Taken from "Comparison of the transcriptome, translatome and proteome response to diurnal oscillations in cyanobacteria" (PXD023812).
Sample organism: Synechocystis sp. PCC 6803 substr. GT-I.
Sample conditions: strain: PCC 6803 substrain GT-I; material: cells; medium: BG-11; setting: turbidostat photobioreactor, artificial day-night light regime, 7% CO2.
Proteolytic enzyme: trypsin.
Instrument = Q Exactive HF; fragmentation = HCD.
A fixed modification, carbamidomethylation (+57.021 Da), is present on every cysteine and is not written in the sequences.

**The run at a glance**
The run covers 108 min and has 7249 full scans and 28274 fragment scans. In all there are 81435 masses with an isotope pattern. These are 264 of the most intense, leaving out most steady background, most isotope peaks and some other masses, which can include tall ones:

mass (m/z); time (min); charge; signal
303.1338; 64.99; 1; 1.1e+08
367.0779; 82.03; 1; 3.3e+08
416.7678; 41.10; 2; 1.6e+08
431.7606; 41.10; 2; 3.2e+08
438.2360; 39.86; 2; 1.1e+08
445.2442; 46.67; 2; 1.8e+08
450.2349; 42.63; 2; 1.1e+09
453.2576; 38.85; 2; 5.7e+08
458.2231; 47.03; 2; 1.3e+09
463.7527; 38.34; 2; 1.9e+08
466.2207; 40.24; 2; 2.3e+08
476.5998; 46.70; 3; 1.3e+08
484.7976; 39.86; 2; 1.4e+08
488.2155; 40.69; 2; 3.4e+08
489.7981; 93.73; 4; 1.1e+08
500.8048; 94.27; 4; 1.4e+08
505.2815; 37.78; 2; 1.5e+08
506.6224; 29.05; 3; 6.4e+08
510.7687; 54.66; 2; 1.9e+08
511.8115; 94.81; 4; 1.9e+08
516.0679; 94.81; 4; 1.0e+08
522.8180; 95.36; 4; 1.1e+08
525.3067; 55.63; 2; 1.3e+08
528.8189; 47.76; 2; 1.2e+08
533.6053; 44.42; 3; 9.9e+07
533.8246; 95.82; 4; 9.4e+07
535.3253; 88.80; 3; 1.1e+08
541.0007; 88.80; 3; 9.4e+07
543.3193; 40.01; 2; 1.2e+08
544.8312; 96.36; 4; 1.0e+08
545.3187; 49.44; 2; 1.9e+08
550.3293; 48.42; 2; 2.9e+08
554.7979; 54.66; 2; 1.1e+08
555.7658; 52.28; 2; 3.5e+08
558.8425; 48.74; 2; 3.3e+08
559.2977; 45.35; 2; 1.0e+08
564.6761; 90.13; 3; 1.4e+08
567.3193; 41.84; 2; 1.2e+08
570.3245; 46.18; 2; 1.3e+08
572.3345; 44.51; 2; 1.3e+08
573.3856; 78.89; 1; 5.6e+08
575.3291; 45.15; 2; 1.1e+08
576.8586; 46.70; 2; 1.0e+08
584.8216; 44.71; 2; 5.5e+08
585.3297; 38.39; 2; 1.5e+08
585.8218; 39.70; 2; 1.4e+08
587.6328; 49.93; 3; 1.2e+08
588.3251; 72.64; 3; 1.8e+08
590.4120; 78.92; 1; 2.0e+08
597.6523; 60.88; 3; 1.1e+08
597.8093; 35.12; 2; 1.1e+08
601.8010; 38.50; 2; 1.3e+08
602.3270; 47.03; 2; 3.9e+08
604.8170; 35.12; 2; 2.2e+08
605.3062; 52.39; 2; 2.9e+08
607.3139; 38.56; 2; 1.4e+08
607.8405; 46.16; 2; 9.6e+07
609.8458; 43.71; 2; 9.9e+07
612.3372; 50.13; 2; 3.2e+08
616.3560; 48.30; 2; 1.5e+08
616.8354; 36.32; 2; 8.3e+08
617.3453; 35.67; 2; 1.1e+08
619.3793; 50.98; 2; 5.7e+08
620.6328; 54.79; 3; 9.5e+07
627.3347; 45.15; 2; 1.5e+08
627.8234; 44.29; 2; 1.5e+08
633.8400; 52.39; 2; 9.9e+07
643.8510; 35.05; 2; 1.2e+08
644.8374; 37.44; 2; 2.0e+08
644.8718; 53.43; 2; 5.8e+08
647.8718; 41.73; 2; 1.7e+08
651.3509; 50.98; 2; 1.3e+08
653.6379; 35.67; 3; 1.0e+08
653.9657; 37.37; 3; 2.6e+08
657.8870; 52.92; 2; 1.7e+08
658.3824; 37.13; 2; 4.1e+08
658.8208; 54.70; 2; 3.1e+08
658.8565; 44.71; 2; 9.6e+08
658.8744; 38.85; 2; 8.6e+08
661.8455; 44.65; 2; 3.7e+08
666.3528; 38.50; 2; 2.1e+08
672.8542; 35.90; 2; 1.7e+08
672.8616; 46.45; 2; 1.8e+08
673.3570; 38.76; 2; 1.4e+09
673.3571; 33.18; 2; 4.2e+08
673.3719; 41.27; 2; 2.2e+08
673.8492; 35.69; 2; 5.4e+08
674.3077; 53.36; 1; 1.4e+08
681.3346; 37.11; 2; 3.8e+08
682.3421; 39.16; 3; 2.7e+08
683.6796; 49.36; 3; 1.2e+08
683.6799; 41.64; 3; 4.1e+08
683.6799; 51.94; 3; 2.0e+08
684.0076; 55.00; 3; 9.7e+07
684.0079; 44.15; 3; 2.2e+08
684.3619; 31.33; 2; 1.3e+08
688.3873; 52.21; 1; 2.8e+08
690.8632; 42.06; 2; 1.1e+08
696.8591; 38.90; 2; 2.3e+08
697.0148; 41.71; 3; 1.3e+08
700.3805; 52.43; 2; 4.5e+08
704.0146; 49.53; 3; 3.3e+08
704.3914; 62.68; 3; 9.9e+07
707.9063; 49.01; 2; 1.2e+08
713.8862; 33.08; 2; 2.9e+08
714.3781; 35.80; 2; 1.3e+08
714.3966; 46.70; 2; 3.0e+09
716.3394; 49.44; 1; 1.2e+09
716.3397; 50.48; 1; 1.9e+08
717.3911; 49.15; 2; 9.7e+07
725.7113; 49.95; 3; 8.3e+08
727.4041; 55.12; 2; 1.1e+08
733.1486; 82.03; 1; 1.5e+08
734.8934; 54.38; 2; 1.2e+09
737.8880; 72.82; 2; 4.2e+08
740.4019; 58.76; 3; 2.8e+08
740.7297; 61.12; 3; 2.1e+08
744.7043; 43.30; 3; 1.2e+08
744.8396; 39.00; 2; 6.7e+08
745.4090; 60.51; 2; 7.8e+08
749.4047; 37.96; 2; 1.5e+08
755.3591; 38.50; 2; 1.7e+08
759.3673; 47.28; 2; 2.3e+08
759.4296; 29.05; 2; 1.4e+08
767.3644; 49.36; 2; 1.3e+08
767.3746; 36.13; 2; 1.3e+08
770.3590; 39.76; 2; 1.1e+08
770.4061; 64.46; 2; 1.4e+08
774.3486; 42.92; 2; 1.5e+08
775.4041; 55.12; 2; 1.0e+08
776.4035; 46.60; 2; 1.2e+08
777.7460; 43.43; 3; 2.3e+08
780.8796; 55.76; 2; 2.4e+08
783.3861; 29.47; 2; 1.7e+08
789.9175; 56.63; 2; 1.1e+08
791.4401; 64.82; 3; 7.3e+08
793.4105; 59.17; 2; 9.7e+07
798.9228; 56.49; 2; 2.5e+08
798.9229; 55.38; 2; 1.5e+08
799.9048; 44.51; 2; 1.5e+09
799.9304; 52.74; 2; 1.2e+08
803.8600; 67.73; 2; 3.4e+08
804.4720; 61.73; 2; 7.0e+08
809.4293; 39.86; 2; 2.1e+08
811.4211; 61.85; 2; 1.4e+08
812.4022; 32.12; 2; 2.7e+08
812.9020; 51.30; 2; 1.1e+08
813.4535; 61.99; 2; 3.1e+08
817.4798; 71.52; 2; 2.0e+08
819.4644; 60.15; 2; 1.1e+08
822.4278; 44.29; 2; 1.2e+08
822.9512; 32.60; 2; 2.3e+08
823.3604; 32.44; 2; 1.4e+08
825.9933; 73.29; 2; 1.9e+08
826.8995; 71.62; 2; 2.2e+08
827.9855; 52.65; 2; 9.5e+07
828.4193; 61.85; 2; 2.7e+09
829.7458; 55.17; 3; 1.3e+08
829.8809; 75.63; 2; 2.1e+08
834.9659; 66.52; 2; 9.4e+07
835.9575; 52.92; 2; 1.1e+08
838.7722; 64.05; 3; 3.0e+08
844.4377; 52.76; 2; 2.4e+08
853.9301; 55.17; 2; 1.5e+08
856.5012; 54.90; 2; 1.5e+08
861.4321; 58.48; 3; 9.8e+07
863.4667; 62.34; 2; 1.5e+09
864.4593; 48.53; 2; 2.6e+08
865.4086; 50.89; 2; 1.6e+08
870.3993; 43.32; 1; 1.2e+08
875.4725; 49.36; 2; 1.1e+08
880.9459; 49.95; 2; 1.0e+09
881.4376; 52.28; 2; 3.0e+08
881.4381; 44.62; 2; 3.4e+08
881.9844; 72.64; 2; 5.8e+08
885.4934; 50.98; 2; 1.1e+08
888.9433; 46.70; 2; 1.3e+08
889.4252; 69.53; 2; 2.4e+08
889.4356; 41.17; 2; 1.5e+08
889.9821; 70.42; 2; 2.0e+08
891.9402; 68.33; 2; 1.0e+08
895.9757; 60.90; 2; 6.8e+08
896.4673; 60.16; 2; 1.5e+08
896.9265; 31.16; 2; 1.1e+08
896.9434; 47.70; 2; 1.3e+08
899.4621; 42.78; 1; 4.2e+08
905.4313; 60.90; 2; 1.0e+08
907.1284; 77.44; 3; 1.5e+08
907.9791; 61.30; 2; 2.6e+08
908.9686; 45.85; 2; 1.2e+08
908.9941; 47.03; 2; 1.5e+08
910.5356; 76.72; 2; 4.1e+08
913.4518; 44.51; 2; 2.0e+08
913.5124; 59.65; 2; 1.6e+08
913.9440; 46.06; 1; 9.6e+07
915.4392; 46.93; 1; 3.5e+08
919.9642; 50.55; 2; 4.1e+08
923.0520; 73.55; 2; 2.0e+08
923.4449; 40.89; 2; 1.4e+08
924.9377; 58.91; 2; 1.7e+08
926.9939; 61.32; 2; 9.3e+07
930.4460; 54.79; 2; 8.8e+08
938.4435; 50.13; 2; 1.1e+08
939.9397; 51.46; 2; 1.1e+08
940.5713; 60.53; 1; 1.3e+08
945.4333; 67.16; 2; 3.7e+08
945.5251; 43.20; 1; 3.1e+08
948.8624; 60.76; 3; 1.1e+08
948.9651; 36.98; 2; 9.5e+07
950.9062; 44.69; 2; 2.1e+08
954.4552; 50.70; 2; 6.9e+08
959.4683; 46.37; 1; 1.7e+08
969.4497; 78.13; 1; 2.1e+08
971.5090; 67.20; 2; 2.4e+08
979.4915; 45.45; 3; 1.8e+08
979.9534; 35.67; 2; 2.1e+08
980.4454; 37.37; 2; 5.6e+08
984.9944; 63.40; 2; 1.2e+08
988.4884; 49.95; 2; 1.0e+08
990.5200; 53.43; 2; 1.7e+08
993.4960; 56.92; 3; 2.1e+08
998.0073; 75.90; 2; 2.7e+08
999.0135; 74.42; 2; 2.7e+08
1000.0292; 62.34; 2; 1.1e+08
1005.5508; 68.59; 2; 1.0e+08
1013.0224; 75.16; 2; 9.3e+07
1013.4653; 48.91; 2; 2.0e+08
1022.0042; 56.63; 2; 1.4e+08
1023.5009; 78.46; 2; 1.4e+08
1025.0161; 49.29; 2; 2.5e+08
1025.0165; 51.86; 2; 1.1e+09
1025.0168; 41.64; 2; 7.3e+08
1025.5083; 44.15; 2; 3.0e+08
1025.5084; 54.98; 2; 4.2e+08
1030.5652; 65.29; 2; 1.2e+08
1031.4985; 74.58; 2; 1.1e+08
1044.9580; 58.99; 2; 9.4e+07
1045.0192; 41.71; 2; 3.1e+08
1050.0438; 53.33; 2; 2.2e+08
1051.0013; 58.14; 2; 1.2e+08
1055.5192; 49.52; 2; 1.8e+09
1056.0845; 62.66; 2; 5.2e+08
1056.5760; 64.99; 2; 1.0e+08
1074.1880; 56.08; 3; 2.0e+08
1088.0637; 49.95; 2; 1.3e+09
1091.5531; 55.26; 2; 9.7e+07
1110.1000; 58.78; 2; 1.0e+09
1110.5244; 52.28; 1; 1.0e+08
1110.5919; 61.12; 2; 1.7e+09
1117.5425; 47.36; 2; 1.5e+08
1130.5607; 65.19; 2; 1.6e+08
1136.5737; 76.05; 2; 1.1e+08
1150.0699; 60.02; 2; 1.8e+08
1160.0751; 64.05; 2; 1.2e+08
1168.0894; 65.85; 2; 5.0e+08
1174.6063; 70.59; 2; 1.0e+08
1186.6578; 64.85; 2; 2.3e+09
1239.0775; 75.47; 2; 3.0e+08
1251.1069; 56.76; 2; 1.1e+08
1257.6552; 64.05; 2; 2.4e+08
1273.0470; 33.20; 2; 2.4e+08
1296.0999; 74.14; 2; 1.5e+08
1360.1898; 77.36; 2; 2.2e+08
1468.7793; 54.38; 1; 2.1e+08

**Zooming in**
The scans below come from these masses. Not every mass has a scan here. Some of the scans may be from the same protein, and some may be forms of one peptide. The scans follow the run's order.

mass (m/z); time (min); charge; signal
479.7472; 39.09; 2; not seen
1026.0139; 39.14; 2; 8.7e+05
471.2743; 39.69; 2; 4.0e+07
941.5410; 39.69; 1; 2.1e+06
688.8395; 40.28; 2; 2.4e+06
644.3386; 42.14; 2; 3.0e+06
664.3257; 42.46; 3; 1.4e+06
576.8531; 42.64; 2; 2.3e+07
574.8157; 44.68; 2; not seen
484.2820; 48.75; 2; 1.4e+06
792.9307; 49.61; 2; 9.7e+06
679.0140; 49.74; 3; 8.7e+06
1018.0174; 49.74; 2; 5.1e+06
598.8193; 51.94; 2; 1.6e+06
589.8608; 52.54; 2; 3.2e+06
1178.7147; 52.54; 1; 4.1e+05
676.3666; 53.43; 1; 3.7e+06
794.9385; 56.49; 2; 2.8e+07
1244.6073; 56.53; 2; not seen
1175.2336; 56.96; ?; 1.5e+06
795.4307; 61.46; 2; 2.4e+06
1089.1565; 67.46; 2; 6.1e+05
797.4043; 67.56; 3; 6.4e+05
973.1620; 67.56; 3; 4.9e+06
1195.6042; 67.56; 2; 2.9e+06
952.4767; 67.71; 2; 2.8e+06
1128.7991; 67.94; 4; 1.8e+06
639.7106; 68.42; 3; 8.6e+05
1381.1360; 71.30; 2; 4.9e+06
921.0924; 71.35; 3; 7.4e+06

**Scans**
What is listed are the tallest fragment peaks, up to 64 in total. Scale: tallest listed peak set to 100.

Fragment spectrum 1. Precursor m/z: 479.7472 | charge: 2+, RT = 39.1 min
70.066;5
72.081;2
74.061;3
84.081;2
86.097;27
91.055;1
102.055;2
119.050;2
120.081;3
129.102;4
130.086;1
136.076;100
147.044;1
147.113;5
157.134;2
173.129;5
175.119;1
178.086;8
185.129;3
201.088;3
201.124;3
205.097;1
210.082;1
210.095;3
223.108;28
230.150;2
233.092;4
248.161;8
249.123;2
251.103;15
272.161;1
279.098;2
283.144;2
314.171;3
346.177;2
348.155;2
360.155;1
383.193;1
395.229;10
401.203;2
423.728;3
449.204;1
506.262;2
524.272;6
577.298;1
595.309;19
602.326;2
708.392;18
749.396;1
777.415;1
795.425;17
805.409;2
Likeliest peptide: YSLAEFTK (0.99)
From: Slr2071 protein (slr2071, P73371)
What each peak is: 74.06 [imm. T] | 84.08 [imm. K-NH3] | 86.10 [imm. L/I] | 102.06 [imm. E] | 120.08 [imm. F] | 129.10 [y_1-H2O] | 130.09 [y_1-NH3] | 136.08 [imm. Y] | 147.11 [y_1] | 157.13 [LA-CO internal] | 173.13 [SL-CO internal] | 185.13 [LA internal] | 201.09 [AE internal] | 201.12 [SL internal] | 223.11 [a_2] | 230.15 [y_2-H2O] | 233.09 [b_2-H2O] | 248.16 [y_2] | 249.12 [FT internal] | 251.10 [b_2] | 272.16 [SLA internal] | 314.17 [LAE internal] | 346.18 [b_3-H2O] | 348.16 [AEF internal] | 395.23 [y_3] | 401.20 [SLAE internal] | 449.20 [AEFT internal] | 506.26 [y_4-H2O] | 524.27 [y_4] | 577.30 [y_5-H2O] | 595.31 [y_5] | 708.39 [y_6] | 777.42 [y_7-H2O] | 795.43 [y_7]

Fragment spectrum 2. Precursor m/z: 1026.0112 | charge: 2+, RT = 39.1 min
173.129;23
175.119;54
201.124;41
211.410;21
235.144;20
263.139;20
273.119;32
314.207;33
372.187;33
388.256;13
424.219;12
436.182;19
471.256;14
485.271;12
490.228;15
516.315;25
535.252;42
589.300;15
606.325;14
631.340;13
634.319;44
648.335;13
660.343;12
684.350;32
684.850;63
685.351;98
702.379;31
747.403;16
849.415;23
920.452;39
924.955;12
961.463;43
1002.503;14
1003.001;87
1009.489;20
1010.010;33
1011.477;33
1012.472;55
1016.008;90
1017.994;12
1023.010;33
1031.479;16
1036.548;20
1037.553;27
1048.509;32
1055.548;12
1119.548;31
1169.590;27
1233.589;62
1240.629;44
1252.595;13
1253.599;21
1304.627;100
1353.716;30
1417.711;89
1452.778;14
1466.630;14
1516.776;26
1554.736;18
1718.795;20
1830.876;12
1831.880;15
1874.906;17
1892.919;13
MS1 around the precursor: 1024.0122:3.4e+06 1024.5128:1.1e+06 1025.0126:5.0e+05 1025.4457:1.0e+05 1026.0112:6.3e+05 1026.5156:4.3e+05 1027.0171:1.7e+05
Likeliest peptide: VYSGQVIANAQAM(+15.99)ADQLQK (0.99)
From: Serine hydroxymethyltransferase (glyA, P77962)
What each peak is: 235.14 [a_2] | 263.14 [b_2] | 273.12 [SGQ internal] | 372.19 [SGQV internal] | 388.26 [y_3] | 436.18 [YSGQ internal] | 516.32 [y_4] | 535.25 [b_5] | 606.33 [a_6] | 631.34 [y_5] | 634.32 [b_6] | 685.35 [y_6-NH3] | 702.38 [y_6] | 747.40 [b_7] | 849.42 [y_7] | 920.45 [y_8] | 1031.48 [y_9-NH3] | 1048.51 [y_9] | 1055.55 [y_10-CH4SO] | 1119.55 [y_10] | 1169.59 [y_11-CH4SO] | 1233.59 [y_11] | 1240.63 [y_12-CH4SO] | 1304.63 [y_12] | 1353.72 [y_13-CH4SO] | 1417.71 [y_13] | 1452.78 [y_14-CH4SO] | 1516.78 [y_14]

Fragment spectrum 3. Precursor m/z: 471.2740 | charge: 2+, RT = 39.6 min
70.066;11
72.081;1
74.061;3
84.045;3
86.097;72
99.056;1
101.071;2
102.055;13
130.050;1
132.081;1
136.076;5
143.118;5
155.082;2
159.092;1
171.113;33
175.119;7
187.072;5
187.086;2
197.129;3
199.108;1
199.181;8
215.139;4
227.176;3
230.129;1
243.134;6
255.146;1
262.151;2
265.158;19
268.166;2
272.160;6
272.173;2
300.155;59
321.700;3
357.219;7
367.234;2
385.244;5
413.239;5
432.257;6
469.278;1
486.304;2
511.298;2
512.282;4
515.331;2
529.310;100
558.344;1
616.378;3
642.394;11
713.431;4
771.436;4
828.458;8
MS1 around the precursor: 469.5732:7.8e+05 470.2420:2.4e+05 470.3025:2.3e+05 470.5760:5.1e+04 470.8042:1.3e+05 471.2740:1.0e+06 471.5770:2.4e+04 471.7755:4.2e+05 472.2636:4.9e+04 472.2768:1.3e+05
Likeliest peptide: LGELPGLSR (0.99)
From: Small ribosomal subunit protein uS4 (rpsD, P48939)
What each peak is: 70.07 [imm. P] | 84.05 [imm. E-H2O] | 86.10 [imm. L/I] | 102.06 [imm. E] | 143.12 [a_2] | 155.08 [PG internal] | 171.11 [b_2] | 175.12 [y_1] | 187.07 [GE internal] | 215.14 [EL-CO internal] | 243.13 [EL internal] | 262.15 [y_2] | 265.16 [y_5 2+] | 268.17 [LPG internal] | 272.16 [a_3] | 300.16 [b_3] | 321.70 [y_6 2+] | 385.24 [a_4] | 413.24 [b_4] | 432.26 [y_4] | 511.30 [y_5-H2O] | 512.28 [y_5-NH3] | 529.31 [y_5] | 642.39 [y_6] | 771.44 [y_7] | 828.46 [y_8]

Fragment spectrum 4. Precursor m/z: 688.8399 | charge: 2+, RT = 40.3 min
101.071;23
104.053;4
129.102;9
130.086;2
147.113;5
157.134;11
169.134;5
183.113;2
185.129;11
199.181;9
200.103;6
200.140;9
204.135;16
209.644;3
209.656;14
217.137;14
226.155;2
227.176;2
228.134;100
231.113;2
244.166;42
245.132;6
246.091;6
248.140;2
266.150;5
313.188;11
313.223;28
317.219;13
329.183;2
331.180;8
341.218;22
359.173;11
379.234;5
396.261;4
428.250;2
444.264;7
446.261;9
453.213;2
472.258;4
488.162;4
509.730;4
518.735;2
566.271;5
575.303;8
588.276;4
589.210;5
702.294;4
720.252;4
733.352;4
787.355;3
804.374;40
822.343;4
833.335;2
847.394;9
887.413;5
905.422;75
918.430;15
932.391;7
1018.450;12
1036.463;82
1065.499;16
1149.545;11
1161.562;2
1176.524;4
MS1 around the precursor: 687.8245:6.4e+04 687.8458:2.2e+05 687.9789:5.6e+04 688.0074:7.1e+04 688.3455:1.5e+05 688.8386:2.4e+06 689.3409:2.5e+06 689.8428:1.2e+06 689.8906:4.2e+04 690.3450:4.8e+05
Likeliest peptide: GGLIMTNN(+0.98)EELGK (0.50) / GGLIMTN(+0.98)NEELGK (0.45)
The doubt is over which residue is modified.
From: Serine hydroxymethyltransferase (glyA, P77962)
What each peak is (top candidate): 104.05 [imm. M] | 129.10 [y_1-H2O] | 130.09 [y_1-NH3] | 147.11 [y_1] | 199.18 [LI-CO internal] | 200.14 [a_3] | 204.14 [y_2] | 217.14 [IM-CO internal] | 227.18 [LI internal] | 228.13 [b_3] | 245.13 [IM internal] | 313.22 [a_4] | 317.22 [y_3] | 341.22 [b_4] | 428.25 [y_4-H2O] | 444.26 [a_5] | 446.26 [y_4] | 453.21 [y_8 2+] | 472.26 [b_5] | 488.16 [NN(+0.98)EE internal] | 509.73 [y_9-H2O 2+] | 518.74 [y_9 2+] | 566.27 [y_10-H2O 2+] | 575.30 [y_5] | 787.36 [y_7-NH3] | 804.37 [y_7] | 887.41 [y_8-H2O] | 905.42 [y_8] | 1018.45 [y_9-H2O] | 1036.46 [y_9] | 1149.55 [y_10]

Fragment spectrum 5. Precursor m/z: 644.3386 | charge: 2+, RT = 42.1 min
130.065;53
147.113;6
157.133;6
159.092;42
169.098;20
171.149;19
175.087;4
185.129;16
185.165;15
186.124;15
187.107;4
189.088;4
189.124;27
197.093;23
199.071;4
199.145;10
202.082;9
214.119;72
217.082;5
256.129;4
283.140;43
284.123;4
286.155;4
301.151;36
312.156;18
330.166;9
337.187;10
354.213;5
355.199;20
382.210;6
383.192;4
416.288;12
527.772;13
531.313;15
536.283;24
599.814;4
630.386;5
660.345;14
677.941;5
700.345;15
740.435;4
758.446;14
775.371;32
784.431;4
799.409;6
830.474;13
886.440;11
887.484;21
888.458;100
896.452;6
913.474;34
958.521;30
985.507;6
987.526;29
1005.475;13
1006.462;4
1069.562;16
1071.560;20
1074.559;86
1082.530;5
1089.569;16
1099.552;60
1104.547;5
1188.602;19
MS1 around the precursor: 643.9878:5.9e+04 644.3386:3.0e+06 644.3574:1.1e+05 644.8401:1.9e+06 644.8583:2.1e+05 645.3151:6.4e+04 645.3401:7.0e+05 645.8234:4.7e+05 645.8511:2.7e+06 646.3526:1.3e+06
Likeliest peptide: VNSVIDREWVA (0.99)
From: Small ribosomal subunit protein uS4 (rpsD, P48939)
What each peak is: 159.09 [imm. W] | 169.10 [SV-H2O internal] | 186.12 [a_2] | 187.11 [SV internal] | 189.12 [y_2] | 197.09 [b_2-NH3] | 202.08 [NS internal] | 214.12 [b_2] | 283.14 [b_3-H2O] | 284.12 [b_3-NH3] | 286.16 [WV internal] | 301.15 [b_3] | 382.21 [b_4-H2O] | 383.19 [b_4-NH3] | 599.81 [b_10 2+] | 660.35 [y_5] | 775.37 [y_6] | 784.43 [b_7] | 888.46 [y_7] | 896.45 [b_8-NH3] | 913.47 [b_8] | 987.53 [y_8] | 1071.56 [a_9] | 1074.56 [y_9] | 1082.53 [b_9-NH3] | 1099.55 [b_9] | 1188.60 [y_10]

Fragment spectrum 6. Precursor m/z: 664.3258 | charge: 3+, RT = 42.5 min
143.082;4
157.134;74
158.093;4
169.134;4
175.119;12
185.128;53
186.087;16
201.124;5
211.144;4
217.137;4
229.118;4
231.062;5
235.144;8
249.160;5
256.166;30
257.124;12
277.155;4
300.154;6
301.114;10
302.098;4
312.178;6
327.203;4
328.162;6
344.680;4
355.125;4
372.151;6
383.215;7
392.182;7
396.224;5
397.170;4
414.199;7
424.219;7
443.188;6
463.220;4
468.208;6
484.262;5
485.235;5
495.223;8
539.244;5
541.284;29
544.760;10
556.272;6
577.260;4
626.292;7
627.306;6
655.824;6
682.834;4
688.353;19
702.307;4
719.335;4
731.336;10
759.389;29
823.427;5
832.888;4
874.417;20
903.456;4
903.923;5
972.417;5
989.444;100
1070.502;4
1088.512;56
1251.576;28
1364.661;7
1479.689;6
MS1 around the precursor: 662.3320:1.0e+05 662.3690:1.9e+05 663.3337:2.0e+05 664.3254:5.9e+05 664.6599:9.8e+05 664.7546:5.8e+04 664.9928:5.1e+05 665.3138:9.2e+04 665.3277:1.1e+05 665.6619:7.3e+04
Likeliest peptide: ALAANADLYVN(+0.98)DAFGTAHR (0.99)
From: Phosphoglycerate kinase (pgk, P74421)
What each peak is: 143.08 [AA internal] | 157.13 [a_2] | 158.09 [y_1-NH3] | 175.12 [y_1] | 185.13 [b_2] | 186.09 [AN internal] | 201.12 [DL-CO internal] | 229.12 [DL internal] | 231.06 [N(+0.98)D internal] | 249.16 [LY-CO internal] | 256.17 [b_3] | 257.12 [AAN internal] | 277.16 [LY internal] | 300.15 [ADL internal] | 301.11 [NAD internal] | 302.10 [N(+0.98)DA internal] | 312.18 [y_2] | 327.20 [b_4] | 328.16 [AANA internal] | 344.68 [y_6 2+] | 372.15 [ANAD internal] | 383.22 [y_3] | 392.18 [DLY internal] | 414.20 [NADL internal] | 424.22 [b_5-NH3] | 463.22 [ADLY internal] | 484.26 [y_4] | 495.22 [y_9 2+] | 541.28 [y_5] | 544.76 [y_10 2+] | 626.29 [y_11 2+] | 627.31 [b_7] | 682.83 [y_12 2+] | 688.35 [y_6] | 731.34 [y_13-H2O 2+] | 759.39 [y_7] | 832.89 [y_15 2+] | 874.42 [y_8] | 903.46 [b_9] | 903.92 [y_17 2+] | 972.42 [y_9-NH3] | 989.44 [y_9] | 1070.50 [y_10-H2O] | 1088.51 [y_10] | 1251.58 [y_11] | 1364.66 [y_12] | 1479.69 [y_13]

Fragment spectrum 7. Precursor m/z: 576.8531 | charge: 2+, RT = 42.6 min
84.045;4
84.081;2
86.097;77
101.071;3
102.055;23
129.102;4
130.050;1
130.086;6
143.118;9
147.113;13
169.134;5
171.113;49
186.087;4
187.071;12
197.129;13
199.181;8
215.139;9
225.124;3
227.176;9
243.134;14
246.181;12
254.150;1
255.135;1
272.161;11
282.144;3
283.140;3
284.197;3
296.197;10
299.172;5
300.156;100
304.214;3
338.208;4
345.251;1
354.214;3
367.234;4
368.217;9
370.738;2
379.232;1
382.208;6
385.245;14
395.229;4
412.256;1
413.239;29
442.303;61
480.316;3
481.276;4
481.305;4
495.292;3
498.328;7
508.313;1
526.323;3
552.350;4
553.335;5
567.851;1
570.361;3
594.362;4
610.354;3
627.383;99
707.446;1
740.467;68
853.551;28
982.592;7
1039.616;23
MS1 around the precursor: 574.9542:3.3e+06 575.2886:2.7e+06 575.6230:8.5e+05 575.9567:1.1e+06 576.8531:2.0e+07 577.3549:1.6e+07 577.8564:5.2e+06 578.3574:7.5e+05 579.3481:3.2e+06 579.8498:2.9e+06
Likeliest peptide: LGELLGQPVVK (0.99)
From: Phosphoglycerate kinase (pgk, P74421)
What each peak is: 84.05 [imm. E-H2O] | 84.08 [imm. K-NH3] | 86.10 [imm. L/I] | 101.07 [imm. Q] | 102.06 [imm. E] | 129.10 [y_1-H2O] | 130.09 [y_1-NH3] | 143.12 [a_2] | 147.11 [y_1] | 169.13 [PV-CO internal] | 171.11 [b_2] | 186.09 [GQ internal] | 187.07 [GE internal] | 197.13 [PV internal] | 199.18 [LL-CO internal] | 215.14 [EL-CO internal] | 225.12 [EL-H2O internal] | 227.18 [LL internal] | 243.13 [EL internal] | 246.18 [y_2] | 272.16 [a_3] | 282.14 [b_3-H2O] | 283.14 [GQP internal] | 284.20 [LLG internal] | 296.20 [PVV internal] | 299.17 [LGQ internal] | 300.16 [b_3] | 345.25 [y_3] | 370.74 [y_7 2+] | 382.21 [GQPV internal] | 385.25 [a_4] | 395.23 [b_4-H2O] | 412.26 [LLGQ internal] | 413.24 [b_4] | 442.30 [y_4] | 498.33 [a_5] | 508.31 [b_5-H2O] | 526.32 [b_5] | 553.34 [y_5-NH3] | 567.85 [precursor-H2O 2+] | 570.36 [y_5] | 610.35 [y_6-NH3] | 627.38 [y_6] | 740.47 [y_7] | 853.55 [y_8] | 982.59 [y_9] | 1039.62 [y_10]

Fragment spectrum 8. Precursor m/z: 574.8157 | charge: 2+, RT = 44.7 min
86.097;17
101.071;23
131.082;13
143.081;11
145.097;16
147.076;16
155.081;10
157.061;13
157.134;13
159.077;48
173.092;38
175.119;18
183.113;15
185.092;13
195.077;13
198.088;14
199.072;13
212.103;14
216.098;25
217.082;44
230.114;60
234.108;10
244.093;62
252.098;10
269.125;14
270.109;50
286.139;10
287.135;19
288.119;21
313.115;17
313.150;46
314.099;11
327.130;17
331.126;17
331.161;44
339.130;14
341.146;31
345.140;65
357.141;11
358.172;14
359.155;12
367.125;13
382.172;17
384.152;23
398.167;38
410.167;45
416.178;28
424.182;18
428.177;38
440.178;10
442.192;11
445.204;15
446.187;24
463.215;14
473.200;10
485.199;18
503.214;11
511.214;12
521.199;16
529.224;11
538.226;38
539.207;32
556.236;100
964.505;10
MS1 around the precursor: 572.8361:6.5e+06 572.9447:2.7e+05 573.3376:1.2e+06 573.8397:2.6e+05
Likeliest peptide: unidentified

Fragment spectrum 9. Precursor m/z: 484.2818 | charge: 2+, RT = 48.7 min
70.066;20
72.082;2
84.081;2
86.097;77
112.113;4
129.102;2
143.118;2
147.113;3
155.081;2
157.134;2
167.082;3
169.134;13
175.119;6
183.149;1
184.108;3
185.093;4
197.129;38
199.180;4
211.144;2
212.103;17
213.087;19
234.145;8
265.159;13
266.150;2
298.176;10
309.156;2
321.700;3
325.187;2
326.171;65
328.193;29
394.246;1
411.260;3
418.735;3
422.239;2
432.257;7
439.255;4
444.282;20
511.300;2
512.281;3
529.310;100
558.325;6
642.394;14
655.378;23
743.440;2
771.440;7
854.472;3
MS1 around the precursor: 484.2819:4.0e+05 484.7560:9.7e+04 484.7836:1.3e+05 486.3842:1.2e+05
Against scan 3, this peptide measures about 26.02 Da heavier. Shared peaks include scan 3's y_1, y_4, y_5, y_5 2+, y_6, y_6 2+ and y_7. Moved by the same mass: that scan's b_2 to 197.13, b_3 to 326.17, b_4 to 439.26.
Likeliest peptide: (+26.02)-LGELPGLSR (0.80) / another sequence or form (0.20)
From: Small ribosomal subunit protein uS4 (rpsD, P48939), if the peptide is right
What each peak is: 70.07 [imm. P] | 86.10 [imm. L/I] | 112.11 [a_1] | 155.08 [PG internal] | 169.13 [a_2] | 175.12 [y_1] | 183.15 [LP-CO internal] | 197.13 [b_2] | 211.14 [LP internal] | 265.16 [y_5 2+] | 298.18 [a_3] | 321.70 [y_6 2+] | 326.17 [b_3] | 411.26 [a_4] | 432.26 [y_4] | 439.26 [b_4] | 511.30 [y_5-H2O] | 512.28 [y_5-NH3] | 529.31 [y_5] | 642.39 [y_6] | 771.44 [y_7]

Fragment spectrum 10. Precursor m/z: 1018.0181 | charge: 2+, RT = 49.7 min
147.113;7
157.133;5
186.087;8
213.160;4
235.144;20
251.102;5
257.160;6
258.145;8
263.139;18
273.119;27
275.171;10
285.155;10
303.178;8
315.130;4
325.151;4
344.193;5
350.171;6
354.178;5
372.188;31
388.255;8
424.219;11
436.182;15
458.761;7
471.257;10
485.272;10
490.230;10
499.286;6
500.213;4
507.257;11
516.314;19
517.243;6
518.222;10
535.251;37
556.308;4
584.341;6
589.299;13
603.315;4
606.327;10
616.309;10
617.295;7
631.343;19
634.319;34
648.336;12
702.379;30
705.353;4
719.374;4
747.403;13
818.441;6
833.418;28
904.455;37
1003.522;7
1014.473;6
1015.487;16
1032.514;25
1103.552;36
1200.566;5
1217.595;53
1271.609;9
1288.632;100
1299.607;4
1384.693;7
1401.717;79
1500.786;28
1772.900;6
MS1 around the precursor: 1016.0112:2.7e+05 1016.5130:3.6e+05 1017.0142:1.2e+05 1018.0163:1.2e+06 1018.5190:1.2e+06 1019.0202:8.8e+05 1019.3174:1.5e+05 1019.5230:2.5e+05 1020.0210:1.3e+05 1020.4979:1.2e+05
Relative to scan 2, this peptide measures about 15.99 Da lighter. Recurring here: scan 2's b_2, b_5, b_6, b_7, y_3, y_4, y_5 and y_6. Moved by the same mass: that scan's y_7 to 833.42, y_8 to 904.46, y_9 to 1032.51, y_10 to 1103.55, y_11 to 1217.60.
Likeliest peptide: VYSGQVIANAQAMADQLQK (0.99)
From: Serine hydroxymethyltransferase (glyA, P77962)
What each peak is: 147.11 [y_1] | 186.09 [GQ internal] | 213.16 [VI internal] | 235.14 [a_2] | 251.10 [YS internal] | 257.16 [y_2-H2O] | 258.15 [y_2-NH3] | 263.14 [b_2] | 273.12 [SGQ internal] | 275.17 [y_2] | 285.16 [GQV internal] | 315.13 [ADQ internal] | 350.17 [b_3] | 372.19 [SGQV internal] | 388.26 [y_3] | 436.18 [YSGQ internal] | 499.29 [y_4-NH3] | 507.26 [a_5] | 516.31 [y_4] | 517.24 [b_5-H2O] | 518.22 [b_5-NH3] | 535.25 [b_5] | 606.33 [a_6] | 616.31 [b_6-H2O] | 617.30 [b_6-NH3] | 631.34 [y_5] | 634.32 [b_6] | 702.38 [y_6] | 747.40 [b_7] | 818.44 [b_8] | 833.42 [y_7] | 904.46 [y_8] | 1003.52 [b_10] | 1015.49 [y_9-NH3] | 1032.51 [y_9] | 1103.55 [y_10] | 1200.57 [y_11-NH3] | 1217.60 [y_11] | 1271.61 [y_12-NH3] | 1288.63 [y_12] | 1384.69 [y_13-NH3] | 1401.72 [y_13] | 1500.79 [y_14] | 1772.90 [y_17]

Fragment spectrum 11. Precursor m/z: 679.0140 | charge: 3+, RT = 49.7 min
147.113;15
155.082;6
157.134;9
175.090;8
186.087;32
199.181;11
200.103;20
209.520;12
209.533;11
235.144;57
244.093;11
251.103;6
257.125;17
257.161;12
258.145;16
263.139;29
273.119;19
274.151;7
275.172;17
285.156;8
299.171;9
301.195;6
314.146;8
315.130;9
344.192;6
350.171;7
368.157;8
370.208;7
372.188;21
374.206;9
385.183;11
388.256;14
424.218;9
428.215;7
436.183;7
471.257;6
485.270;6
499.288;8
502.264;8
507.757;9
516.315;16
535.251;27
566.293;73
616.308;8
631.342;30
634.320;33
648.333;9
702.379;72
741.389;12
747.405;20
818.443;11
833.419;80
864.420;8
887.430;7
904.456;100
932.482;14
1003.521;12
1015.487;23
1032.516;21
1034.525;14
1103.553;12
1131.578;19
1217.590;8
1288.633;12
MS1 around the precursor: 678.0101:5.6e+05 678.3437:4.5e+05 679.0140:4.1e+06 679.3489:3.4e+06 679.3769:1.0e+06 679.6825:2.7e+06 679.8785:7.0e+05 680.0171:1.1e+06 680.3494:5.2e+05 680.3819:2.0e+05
The same neutral mass as scan 10, at another charge and at about the same time. The peaks in common include that scan's y_5, y_6, y_7, y_8, y_9, y_10, y_11 and y_12.
Likeliest peptide: VYSGQVIANAQAMADQLQK (0.99)
From: Serine hydroxymethyltransferase (glyA, P77962)
What each peak is: 147.11 [y_1] | 186.09 [GQ internal] | 200.10 [AQ internal] | 235.14 [a_2] | 244.09 [DQ internal] | 251.10 [YS internal] | 257.13 [ANA internal] | 257.16 [y_2-H2O] | 258.15 [y_2-NH3] | 263.14 [b_2] | 273.12 [SGQ internal] | 275.17 [y_2] | 285.16 [GQV internal] | 299.17 [IAN internal] | 314.15 [NAQ internal] | 315.13 [ADQ internal] | 350.17 [b_3] | 370.21 [QLQ internal] | 372.19 [SGQV internal] | 385.18 [ANAQ internal] | 388.26 [y_3] | 428.22 [ADQL internal] | 436.18 [YSGQ internal] | 499.29 [y_4-NH3] | 507.76 [y_9-H2O 2+] | 516.32 [y_4] | 535.25 [b_5] | 616.31 [b_6-H2O] | 631.34 [y_5] | 634.32 [b_6] | 702.38 [y_6] | 747.41 [b_7] | 818.44 [b_8] | 833.42 [y_7] | 887.43 [y_8-NH3] | 904.46 [y_8] | 932.48 [b_9] | 1003.52 [b_10] | 1015.49 [y_9-NH3] | 1032.52 [y_9] | 1103.55 [y_10] | 1131.58 [b_11] | 1217.59 [y_11] | 1288.63 [y_12]

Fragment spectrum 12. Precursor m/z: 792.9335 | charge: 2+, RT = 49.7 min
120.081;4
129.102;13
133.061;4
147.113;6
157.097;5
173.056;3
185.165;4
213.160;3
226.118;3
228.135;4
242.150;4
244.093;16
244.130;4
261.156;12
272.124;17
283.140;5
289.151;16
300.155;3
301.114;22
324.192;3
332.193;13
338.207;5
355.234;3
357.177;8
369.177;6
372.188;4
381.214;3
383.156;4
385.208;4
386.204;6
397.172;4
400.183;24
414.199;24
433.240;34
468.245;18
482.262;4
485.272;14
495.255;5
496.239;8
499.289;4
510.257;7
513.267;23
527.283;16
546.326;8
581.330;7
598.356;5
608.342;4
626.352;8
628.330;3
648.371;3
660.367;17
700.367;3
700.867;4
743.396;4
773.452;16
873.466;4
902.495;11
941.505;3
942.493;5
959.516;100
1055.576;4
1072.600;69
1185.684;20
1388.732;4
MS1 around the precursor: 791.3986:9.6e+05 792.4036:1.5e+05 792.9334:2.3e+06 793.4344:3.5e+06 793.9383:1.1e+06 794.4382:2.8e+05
Likeliest peptide: VGDQLLGEINITANK (0.99)
From: Serine hydroxymethyltransferase (glyA, P77962)
What each peak is: 129.10 [a_2] | 147.11 [y_1] | 157.10 [b_2] | 173.06 [GD internal] | 228.14 [IN internal] | 242.15 [QL internal] | 244.09 [DQ internal] | 244.13 [a_3] | 261.16 [y_2] | 272.12 [b_3] | 300.16 [LGE internal] | 301.11 [GDQ internal] | 332.19 [y_3] | 355.23 [QLL internal] | 357.18 [DQL internal] | 372.19 [a_4] | 383.16 [b_4-NH3] | 400.18 [b_4] | 414.20 [GDQL internal] | 433.24 [y_4] | 485.27 [a_5] | 495.26 [b_5-H2O] | 496.24 [b_5-NH3] | 513.27 [b_5] | 546.33 [y_5] | 598.36 [a_6] | 608.34 [b_6-H2O] | 626.35 [b_6] | 648.37 [y_12-H2O 2+] | 660.37 [y_6] | 743.40 [y_14 2+] | 773.45 [y_7] | 902.50 [y_8] | 941.51 [y_9-H2O] | 942.49 [y_9-NH3] | 959.52 [y_9] | 1055.58 [y_10-NH3] | 1072.60 [y_10] | 1185.68 [y_11]

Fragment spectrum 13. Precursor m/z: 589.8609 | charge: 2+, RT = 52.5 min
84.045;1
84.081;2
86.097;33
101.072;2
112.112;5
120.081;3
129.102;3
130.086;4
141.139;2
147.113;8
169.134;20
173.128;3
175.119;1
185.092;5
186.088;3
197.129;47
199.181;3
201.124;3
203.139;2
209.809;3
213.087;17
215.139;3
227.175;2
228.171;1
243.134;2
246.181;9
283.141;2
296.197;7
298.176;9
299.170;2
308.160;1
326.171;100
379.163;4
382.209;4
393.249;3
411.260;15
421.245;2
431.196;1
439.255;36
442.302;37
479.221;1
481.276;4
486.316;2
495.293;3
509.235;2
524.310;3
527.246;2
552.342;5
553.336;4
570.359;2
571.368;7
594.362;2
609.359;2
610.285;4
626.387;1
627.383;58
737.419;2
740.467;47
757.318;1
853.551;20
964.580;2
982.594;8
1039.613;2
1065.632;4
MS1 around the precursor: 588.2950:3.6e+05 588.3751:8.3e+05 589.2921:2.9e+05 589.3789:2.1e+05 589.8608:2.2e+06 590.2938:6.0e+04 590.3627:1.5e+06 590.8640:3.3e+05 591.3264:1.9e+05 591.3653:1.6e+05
Compared with scan 7, this peptide measures about 26.02 Da heavier. The peaks in common include that scan's y_2, y_4, y_5, y_6, y_7, y_8, y_9 and y_10. Shifted by that mass: scan 7's b_2 to 197.13, b_3 to 326.17, b_4 to 439.26, b_5 to 552.34.
Likeliest peptide: (+26.02)-LGELLGQPVVK (0.85) / another sequence or form (0.15)
From: Phosphoglycerate kinase (pgk, P74421)
What each peak is: 84.05 [imm. E-H2O] | 84.08 [imm. K-NH3] | 86.10 [imm. L/I] | 101.07 [imm. Q] | 112.11 [a_1] | 129.10 [y_1-H2O] | 130.09 [y_1-NH3] | 147.11 [y_1] | 169.13 [a_2] | 186.09 [GQ internal] | 197.13 [b_2] | 199.18 [LL-CO internal] | 215.14 [EL-CO internal] | 227.18 [LL internal] | 228.17 [y_2-H2O] | 243.13 [EL internal] | 246.18 [y_2] | 283.14 [GQP internal] | 296.20 [PVV internal] | 298.18 [a_3] | 299.17 [LGQ internal] | 308.16 [b_3-H2O] | 326.17 [b_3] | 382.21 [GQPV internal] | 411.26 [a_4] | 421.25 [b_4-H2O] | 439.26 [b_4] | 442.30 [y_4] | 552.34 [b_5] | 553.34 [y_5-NH3] | 570.36 [y_5] | 609.36 [b_6] | 627.38 [y_6] | 737.42 [b_7] | 740.47 [y_7] | 853.55 [y_8] | 964.58 [y_9-H2O] | 982.59 [y_9] | 1039.61 [y_10]

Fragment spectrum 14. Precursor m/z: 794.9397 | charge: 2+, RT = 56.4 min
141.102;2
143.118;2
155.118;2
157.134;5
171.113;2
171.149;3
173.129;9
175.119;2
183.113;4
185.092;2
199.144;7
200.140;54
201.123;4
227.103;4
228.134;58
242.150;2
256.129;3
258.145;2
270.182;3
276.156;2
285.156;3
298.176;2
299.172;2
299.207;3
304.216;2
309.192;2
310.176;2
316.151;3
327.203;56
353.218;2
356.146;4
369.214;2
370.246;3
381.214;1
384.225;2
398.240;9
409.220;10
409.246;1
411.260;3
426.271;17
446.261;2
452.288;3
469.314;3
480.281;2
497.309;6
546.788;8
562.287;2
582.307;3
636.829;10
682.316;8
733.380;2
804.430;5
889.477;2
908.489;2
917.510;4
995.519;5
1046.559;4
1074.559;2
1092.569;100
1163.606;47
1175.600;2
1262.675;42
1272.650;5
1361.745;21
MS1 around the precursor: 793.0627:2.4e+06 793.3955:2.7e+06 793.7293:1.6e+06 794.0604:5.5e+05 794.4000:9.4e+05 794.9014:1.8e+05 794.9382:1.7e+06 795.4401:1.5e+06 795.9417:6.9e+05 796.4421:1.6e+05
Likeliest peptide: NIVVAPSILSADFSR (0.99)
From: Ribulose-phosphate 3-epimerase (rpe, P74061)
What each peak is: 143.12 [VA-CO internal] | 171.11 [VA internal] | 171.15 [VV-CO internal] | 173.13 [SI-CO internal] | 175.12 [y_1] | 183.11 [SI-H2O internal] | 185.09 [PS internal] | 199.14 [VV internal] | 200.14 [a_2] | 201.12 [SI internal] | 228.13 [b_2] | 256.13 [APS internal] | 270.18 [VVA internal] | 298.18 [PSI internal] | 299.21 [a_3] | 309.19 [b_3-H2O] | 310.18 [b_3-NH3] | 327.20 [b_3] | 369.21 [APSI internal] | 409.22 [y_3] | 409.25 [b_4-NH3] | 411.26 [PSIL internal] | 426.27 [b_4] | 469.31 [a_5] | 480.28 [b_5-NH3] | 497.31 [b_5] | 546.79 [y_10 2+] | 582.31 [y_11 2+] | 682.32 [y_6] | 908.49 [y_8] | 995.52 [y_9] | 1074.56 [y_10-H2O] | 1092.57 [y_10] | 1163.61 [y_11] | 1262.68 [y_12] | 1361.75 [y_13]

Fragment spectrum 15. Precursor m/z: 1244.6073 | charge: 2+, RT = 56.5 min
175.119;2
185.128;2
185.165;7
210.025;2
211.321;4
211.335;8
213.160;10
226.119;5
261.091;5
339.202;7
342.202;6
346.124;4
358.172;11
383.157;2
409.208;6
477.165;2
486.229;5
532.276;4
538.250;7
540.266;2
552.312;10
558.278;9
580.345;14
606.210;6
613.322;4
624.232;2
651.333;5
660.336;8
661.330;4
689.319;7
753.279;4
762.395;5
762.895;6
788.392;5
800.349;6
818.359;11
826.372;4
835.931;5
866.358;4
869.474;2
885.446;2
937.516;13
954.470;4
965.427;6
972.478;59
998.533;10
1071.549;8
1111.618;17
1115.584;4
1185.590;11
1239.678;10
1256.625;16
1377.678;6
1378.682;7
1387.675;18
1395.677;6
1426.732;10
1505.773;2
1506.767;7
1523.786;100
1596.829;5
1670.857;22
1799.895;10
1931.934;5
Likeliest peptide: LVETN(+0.98)MEFPGLANVPSHLEFDK (0.95)
From: Small ribosomal subunit protein uS4 (rpsD, P48939)
What each peak is: 185.13 [LA internal] | 185.17 [a_2] | 213.16 [b_2] | 261.09 [ME internal] | 339.20 [PGLA internal] | 342.20 [b_3] | 346.12 [ETN(+0.98) internal] | 409.21 [y_3] | 477.17 [ETN(+0.98)M internal] | 538.25 [y_4] | 540.27 [b_5-H2O] | 552.31 [PGLANV internal] | 558.28 [b_5] | 651.33 [y_5] | 689.32 [b_6] | 762.40 [y_14 2+] | 762.90 [y_14 2+ M+1] | 788.39 [y_6] | 800.35 [b_7-H2O] | 818.36 [b_7] | 835.93 [y_15 2+] | 954.47 [y_8-H2O] | 965.43 [b_8] | 972.48 [y_8] | 1071.55 [y_9] | 1185.59 [y_10] | 1256.63 [y_11] | 1426.73 [y_13] | 1505.77 [y_14-H2O] | 1506.77 [y_14-NH3] | 1523.79 [y_14] | 1670.86 [y_15] | 1799.90 [y_16]

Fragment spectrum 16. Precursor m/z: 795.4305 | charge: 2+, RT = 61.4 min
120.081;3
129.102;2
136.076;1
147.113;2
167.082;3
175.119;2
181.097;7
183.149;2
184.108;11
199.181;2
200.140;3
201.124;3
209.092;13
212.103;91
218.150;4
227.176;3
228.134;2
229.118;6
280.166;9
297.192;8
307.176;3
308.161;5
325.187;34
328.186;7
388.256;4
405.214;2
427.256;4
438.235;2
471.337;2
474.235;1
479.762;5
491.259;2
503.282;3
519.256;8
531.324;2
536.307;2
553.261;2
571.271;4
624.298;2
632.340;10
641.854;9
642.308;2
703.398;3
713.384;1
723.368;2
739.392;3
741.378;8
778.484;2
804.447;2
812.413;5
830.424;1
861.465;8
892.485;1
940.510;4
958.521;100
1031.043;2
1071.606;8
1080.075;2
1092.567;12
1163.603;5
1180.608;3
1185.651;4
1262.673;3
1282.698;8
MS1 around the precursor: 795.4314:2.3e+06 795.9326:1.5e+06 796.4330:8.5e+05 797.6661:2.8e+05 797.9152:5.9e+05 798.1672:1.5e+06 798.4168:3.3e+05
Likeliest peptide: N(+0.98)IVVAPSILSADFSR (0.35) / another sequence or form (0.65)
From: Ribulose-phosphate 3-epimerase (rpe, P74061), if the peptide is right
What each peak is: 120.08 [imm. F] | 175.12 [y_1] | 201.12 [a_2] | 229.12 [b_2] | 328.19 [b_3] | 427.26 [b_4] | 1092.57 [y_10] | 1163.60 [y_11] | 1262.67 [y_12]

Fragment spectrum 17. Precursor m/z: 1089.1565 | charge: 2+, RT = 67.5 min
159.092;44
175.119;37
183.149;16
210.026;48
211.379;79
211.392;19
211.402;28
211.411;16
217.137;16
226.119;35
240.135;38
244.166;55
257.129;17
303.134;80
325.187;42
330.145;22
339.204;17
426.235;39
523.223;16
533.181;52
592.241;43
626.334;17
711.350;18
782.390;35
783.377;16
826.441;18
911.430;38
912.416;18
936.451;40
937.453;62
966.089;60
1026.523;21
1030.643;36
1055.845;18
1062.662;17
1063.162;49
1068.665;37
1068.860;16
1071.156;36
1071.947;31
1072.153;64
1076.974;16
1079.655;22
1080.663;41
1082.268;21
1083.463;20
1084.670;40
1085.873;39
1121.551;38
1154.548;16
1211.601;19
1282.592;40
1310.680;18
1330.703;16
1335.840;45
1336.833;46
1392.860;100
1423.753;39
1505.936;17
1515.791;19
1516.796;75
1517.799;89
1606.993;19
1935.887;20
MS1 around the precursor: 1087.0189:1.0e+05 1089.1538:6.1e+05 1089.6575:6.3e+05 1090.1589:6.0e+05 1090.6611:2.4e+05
Likeliest peptide: FVPNITIGPLIVDAIRPLTK (0.90)
From: Ribulose-phosphate 3-epimerase (rpe, P74061)
What each peak is: 966.09 [y_18 2+] | 1335.84 [y_12] | 1336.83 [y_12 M+1] | 1392.86 [y_13] | 1505.94 [y_14] | 1606.99 [y_15]

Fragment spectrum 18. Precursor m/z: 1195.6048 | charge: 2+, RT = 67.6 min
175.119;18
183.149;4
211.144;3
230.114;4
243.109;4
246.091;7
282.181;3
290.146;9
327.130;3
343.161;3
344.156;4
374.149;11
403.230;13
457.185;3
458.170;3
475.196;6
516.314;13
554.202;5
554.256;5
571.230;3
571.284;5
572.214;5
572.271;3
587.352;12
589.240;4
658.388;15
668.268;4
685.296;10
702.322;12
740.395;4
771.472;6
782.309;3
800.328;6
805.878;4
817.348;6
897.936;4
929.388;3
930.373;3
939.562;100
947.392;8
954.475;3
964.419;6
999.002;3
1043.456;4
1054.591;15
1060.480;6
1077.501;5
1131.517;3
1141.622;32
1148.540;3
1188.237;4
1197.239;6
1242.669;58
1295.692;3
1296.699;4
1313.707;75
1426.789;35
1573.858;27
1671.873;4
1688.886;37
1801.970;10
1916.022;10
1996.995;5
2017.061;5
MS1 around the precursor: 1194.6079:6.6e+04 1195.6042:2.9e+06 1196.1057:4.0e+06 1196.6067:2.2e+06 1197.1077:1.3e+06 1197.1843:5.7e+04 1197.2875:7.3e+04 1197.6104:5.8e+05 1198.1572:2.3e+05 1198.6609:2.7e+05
Likeliest peptide: MNQTNLDFLATSDPALAAIIDR (0.99)
From: Serine hydroxymethyltransferase (glyA, P77962)
What each peak is: 175.12 [y_1] | 230.11 [QT internal] | 243.11 [NQ internal] | 246.09 [b_2] | 282.18 [PAL internal] | 290.15 [y_2] | 343.16 [NLD internal] | 344.16 [NQT internal] | 374.15 [b_3] | 403.23 [y_3] | 457.19 [b_4-H2O] | 458.17 [b_4-NH3] | 475.20 [b_4] | 516.31 [y_4] | 571.23 [b_5-H2O] | 572.21 [b_5-NH3] | 587.35 [y_5] | 589.24 [b_5] | 658.39 [y_6] | 685.30 [b_6-NH3] | 702.32 [b_6] | 771.47 [y_7] | 800.33 [b_7-NH3] | 817.35 [b_7] | 939.56 [y_9] | 947.39 [b_8-NH3] | 964.42 [b_8] | 1054.59 [y_10] | 1060.48 [b_9-NH3] | 1077.50 [b_9] | 1131.52 [b_10-NH3] | 1141.62 [y_11] | 1148.54 [b_10] | 1242.67 [y_12] | 1295.69 [y_13-H2O] | 1296.70 [y_13-H2O M+1] | 1313.71 [y_13] | 1426.79 [y_14] | 1573.86 [y_15] | 1671.87 [y_16-NH3] | 1688.89 [y_16] | 1801.97 [y_17] | 1916.02 [y_18] | 2017.06 [y_19]

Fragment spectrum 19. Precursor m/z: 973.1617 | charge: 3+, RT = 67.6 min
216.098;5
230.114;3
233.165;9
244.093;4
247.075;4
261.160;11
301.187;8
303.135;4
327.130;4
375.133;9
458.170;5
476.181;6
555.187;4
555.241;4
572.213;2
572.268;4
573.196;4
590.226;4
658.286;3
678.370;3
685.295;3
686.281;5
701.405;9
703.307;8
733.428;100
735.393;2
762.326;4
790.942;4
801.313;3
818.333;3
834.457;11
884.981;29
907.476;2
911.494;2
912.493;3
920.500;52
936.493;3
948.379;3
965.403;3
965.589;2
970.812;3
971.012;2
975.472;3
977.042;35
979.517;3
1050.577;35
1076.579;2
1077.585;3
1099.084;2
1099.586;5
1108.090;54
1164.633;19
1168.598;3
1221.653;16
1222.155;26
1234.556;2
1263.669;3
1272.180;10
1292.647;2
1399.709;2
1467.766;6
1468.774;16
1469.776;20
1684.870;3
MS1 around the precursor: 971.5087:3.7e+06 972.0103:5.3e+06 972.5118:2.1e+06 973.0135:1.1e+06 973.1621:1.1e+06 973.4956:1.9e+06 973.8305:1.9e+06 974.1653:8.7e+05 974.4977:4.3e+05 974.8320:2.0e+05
Likeliest peptide: MN(+0.98)QTNLDFLATSDPALAAIIDRELQR (0.95)
From: Serine hydroxymethyltransferase (glyA, P77962)
What each peak is: 216.10 [TN internal] | 230.11 [QT internal] | 233.17 [FL-CO internal] | 244.09 [N(+0.98)Q internal] | 247.08 [b_2] | 261.16 [FL internal] | 375.13 [b_3] | 458.17 [b_4-H2O] | 476.18 [b_4] | 572.21 [b_5-H2O] | 573.20 [b_5-NH3] | 590.23 [b_5] | 685.30 [b_6-H2O] | 686.28 [b_6-NH3] | 701.41 [y_5] | 703.31 [b_6] | 733.43 [y_13 2+] | 790.94 [y_14 2+] | 801.31 [b_7-NH3] | 818.33 [b_7] | 834.46 [y_15 2+] | 884.98 [y_16 2+] | 912.49 [y_7-NH3] | 920.50 [y_17 2+] | 948.38 [b_8-NH3] | 965.40 [b_8] | 977.04 [y_18 2+] | 1050.58 [y_19 2+] | 1099.08 [y_20-H2O 2+] | 1099.59 [y_20-NH3 2+] | 1108.09 [y_20 2+] | 1164.63 [y_21 2+] | 1221.65 [y_22 2+] | 1222.16 [y_22 2+ M+1] | 1263.67 [y_23-NH3 2+] | 1272.18 [y_23 2+]

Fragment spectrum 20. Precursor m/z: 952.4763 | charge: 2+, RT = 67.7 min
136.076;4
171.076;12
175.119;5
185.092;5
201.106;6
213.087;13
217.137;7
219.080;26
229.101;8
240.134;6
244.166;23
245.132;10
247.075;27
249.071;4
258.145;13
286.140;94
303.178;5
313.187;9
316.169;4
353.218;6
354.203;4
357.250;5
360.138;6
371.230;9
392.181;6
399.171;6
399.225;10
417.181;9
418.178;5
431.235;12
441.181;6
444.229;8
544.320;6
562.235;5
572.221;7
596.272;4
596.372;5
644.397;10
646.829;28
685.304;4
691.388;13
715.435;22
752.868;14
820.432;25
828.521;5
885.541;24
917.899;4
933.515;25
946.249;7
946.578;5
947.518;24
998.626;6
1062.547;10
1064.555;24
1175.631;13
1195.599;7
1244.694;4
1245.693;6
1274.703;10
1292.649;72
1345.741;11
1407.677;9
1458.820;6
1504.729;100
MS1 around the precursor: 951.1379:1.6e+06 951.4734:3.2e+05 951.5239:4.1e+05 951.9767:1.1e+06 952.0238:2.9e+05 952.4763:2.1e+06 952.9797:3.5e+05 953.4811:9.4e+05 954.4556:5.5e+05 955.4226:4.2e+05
Likeliest peptide: GDLLPDPMMIEFIQQR isolated at M+1 (0.99)
From: Adenylate kinase 2 (adk2, P72641)
What each peak is: 175.12 [y_1] | 185.09 [PD-CO internal] | 201.11 [PM-CO internal] | 213.09 [PD internal] | 217.14 [MI-CO internal] | 229.10 [PM internal] | 245.13 [MI internal] | 258.15 [a_3] | 286.14 [b_3] | 303.18 [y_2] | 371.23 [a_4] | 399.23 [b_4] | 431.24 [y_3] | 441.18 [PDPM internal] | 544.32 [y_4] | 572.22 [PDPMM internal] | 646.83 [y_10 2+] | 685.30 [PDPMMI internal] | 691.39 [y_5] | 752.87 [y_12 2+] | 820.43 [y_6] | 933.52 [y_7] | 1064.56 [y_8] | 1195.60 [y_9] | 1292.65 [y_10] | 1407.68 [y_11] | 1504.73 [y_12]

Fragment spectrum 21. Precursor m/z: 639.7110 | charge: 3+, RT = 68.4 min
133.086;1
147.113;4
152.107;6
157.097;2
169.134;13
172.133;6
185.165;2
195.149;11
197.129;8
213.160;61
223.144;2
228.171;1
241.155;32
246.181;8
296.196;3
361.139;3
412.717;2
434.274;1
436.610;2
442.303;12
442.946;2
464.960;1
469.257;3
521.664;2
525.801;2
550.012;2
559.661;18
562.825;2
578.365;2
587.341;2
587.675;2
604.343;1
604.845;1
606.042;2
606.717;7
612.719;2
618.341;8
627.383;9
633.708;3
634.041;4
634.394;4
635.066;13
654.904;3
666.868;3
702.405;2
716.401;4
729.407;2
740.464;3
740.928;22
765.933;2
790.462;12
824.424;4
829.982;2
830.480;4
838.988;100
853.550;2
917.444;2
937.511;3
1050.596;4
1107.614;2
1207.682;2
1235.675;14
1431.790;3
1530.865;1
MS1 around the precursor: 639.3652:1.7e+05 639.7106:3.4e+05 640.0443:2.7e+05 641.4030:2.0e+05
Compared with scan 13, the neutral mass is about 738.40 Da heavier. Recurring here: that scan's y_1, y_2, y_4, y_6, y_7 and y_8.
Likeliest peptide: (+26.02)-LTPVGDRLGELLGQPVVK (0.80) / another sequence or form (0.20)
From: Phosphoglycerate kinase (pgk, P74421), if the peptide is right
What each peak is: 147.11 [y_1] | 157.10 [VG internal] | 169.13 [PV-CO internal] | 197.13 [PV internal] | 213.16 [a_2] | 223.14 [b_2-H2O] | 228.17 [y_2-H2O] | 241.16 [b_2] | 246.18 [y_2] | 296.20 [PVV internal] | 442.30 [y_4] | 559.66 [y_16 3+] | 627.38 [y_6] | 633.71 [precursor-H2O 3+] | 634.04 [precursor-NH3 3+] | 654.90 [y_12 2+] | 729.41 [b_14-H2O 2+] | 740.46 [y_7] | 740.93 [y_14 2+] | 790.46 [y_15 2+] | 829.98 [y_16-H2O 2+] | 830.48 [y_16-NH3 2+] | 838.99 [y_16 2+] | 853.55 [y_8]

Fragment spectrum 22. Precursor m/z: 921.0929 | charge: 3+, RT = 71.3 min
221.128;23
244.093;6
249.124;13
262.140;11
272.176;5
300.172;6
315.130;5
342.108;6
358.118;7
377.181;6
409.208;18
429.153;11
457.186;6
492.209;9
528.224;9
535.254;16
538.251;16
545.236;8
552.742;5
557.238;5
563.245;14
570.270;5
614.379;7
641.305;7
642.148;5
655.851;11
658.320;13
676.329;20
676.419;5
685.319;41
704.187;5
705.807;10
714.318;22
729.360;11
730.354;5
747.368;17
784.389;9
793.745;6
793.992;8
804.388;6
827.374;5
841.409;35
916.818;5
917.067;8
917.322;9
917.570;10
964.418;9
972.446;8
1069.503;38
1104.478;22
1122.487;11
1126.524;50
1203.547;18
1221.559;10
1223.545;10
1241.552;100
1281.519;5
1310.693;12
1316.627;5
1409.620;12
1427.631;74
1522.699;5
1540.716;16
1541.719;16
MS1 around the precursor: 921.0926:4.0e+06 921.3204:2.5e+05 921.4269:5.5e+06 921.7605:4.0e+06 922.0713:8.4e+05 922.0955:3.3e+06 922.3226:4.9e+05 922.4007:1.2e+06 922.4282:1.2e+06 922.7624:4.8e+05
Likeliest peptide: TFQDALAGCGTVIWN(+0.98)GPMGVFEFDK (0.99)
From: Phosphoglycerate kinase (pgk, P74421)
What each peak is: 221.13 [a_2] | 244.09 [QD internal] | 249.12 [b_2] | 262.14 [y_2] | 272.18 [IW-CO internal] | 300.17 [IW internal] | 315.13 [QDA internal] | 377.18 [b_3] | 409.21 [y_3] | 492.21 [b_4] | 535.25 [y_9 2+] | 538.25 [y_4] | 545.24 [b_5-H2O] | 563.25 [b_5] | 658.32 [b_6-H2O] | 676.33 [b_6] | 685.32 [y_5] | 705.81 [y_12-NH3 2+] | 714.32 [y_12 2+] | 729.36 [b_7-H2O] | 747.37 [b_7] | 784.39 [y_6] | 804.39 [b_8] | 841.41 [y_7] | 964.42 [b_9] | 972.45 [y_8] | 1069.50 [y_9] | 1104.48 [b_11-H2O] | 1122.49 [b_11] | 1126.52 [y_10] | 1203.55 [b_12-H2O] | 1221.56 [b_12] | 1223.55 [y_11-H2O] | 1241.55 [y_11] | 1316.63 [b_13-H2O] | 1409.62 [y_12-H2O] | 1427.63 [y_12] | 1522.70 [y_13-H2O] | 1540.72 [y_13] | 1541.72 [y_13 M+1]

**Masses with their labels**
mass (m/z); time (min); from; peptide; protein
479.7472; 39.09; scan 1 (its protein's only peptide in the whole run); YSLAEFTK; Slr2071 protein (P73371) (rests on one peptide)
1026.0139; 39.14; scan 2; VYSGQVIANAQAM(+15.99)ADQLQK; glyA
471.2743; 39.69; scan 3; LGELPGLSR; rpsD
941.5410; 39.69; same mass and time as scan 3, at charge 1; LGELPGLSR; rpsD
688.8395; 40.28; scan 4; GGLIMTNN(+0.98)EELGK (site uncertain); glyA
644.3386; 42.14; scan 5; VNSVIDREWVA; rpsD
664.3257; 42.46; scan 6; ALAANADLYVN(+0.98)DAFGTAHR; pgk
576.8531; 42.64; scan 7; LGELLGQPVVK; pgk
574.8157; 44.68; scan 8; not assigned; -
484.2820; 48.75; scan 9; (+26.02)-LGELPGLSR (uncertain); rpsD, if the peptide is right
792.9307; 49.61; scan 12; VGDQLLGEINITANK; glyA
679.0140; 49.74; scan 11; VYSGQVIANAQAMADQLQK; glyA
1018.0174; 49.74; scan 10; VYSGQVIANAQAMADQLQK; glyA
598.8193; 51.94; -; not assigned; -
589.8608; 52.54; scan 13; (+26.02)-LGELLGQPVVK; pgk
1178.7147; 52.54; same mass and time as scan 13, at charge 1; (+26.02)-LGELLGQPVVK; pgk
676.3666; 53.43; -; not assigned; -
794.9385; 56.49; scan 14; NIVVAPSILSADFSR; rpe
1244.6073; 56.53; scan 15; LVETN(+0.98)MEFPGLANVPSHLEFDK; rpsD
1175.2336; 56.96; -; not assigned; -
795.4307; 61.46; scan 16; N(+0.98)IVVAPSILSADFSR (only a guess); rpe, if the peptide is right
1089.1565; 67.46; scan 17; FVPNITIGPLIVDAIRPLTK; rpe
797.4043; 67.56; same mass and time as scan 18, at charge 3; MNQTNLDFLATSDPALAAIIDR; glyA
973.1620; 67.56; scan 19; MN(+0.98)QTNLDFLATSDPALAAIIDRELQR; glyA
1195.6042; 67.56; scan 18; MNQTNLDFLATSDPALAAIIDR; glyA
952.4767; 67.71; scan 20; GDLLPDPMMIEFIQQR isolated at M+1; adk2
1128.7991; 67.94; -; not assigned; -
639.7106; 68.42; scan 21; (+26.02)-LTPVGDRLGELLGQPVVK (uncertain); pgk, if the peptide is right
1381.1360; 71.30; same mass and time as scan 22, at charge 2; TFQDALAGCGTVIWN(+0.98)GPMGVFEFDK; pgk
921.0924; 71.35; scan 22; TFQDALAGCGTVIWN(+0.98)GPMGVFEFDK; pgk

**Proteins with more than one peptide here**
- Scans 2, 4, 10, 11, 12, 18 and 19: 5 peptides of Serine hydroxymethyltransferase (glyA, P77962). These scans cover residues 1-26, 238-250, 286-304 and 332-346 of its 427 residues.
- Scans 3, 5 and 15: 3 peptides of Small ribosomal subunit protein uS4 (rpsD, P48939). These scans cover residues 15-23, 148-169 and 176-186 of its 202 residues. Scan 9 may belong here too.
- Scans 6, 7, 13 and 22: 3 peptides of Phosphoglycerate kinase (pgk, P74421). These scans cover residues 84-94, 137-155 and 307-331 of its 401 residues. Scan 21 may belong here too.
- Scans 14 and 17: 2 peptides of Ribulose-phosphate 3-epimerase (rpe, P74061). These scans cover residues 4-18 and 43-62 of its 230 residues. Scan 16 may belong here too.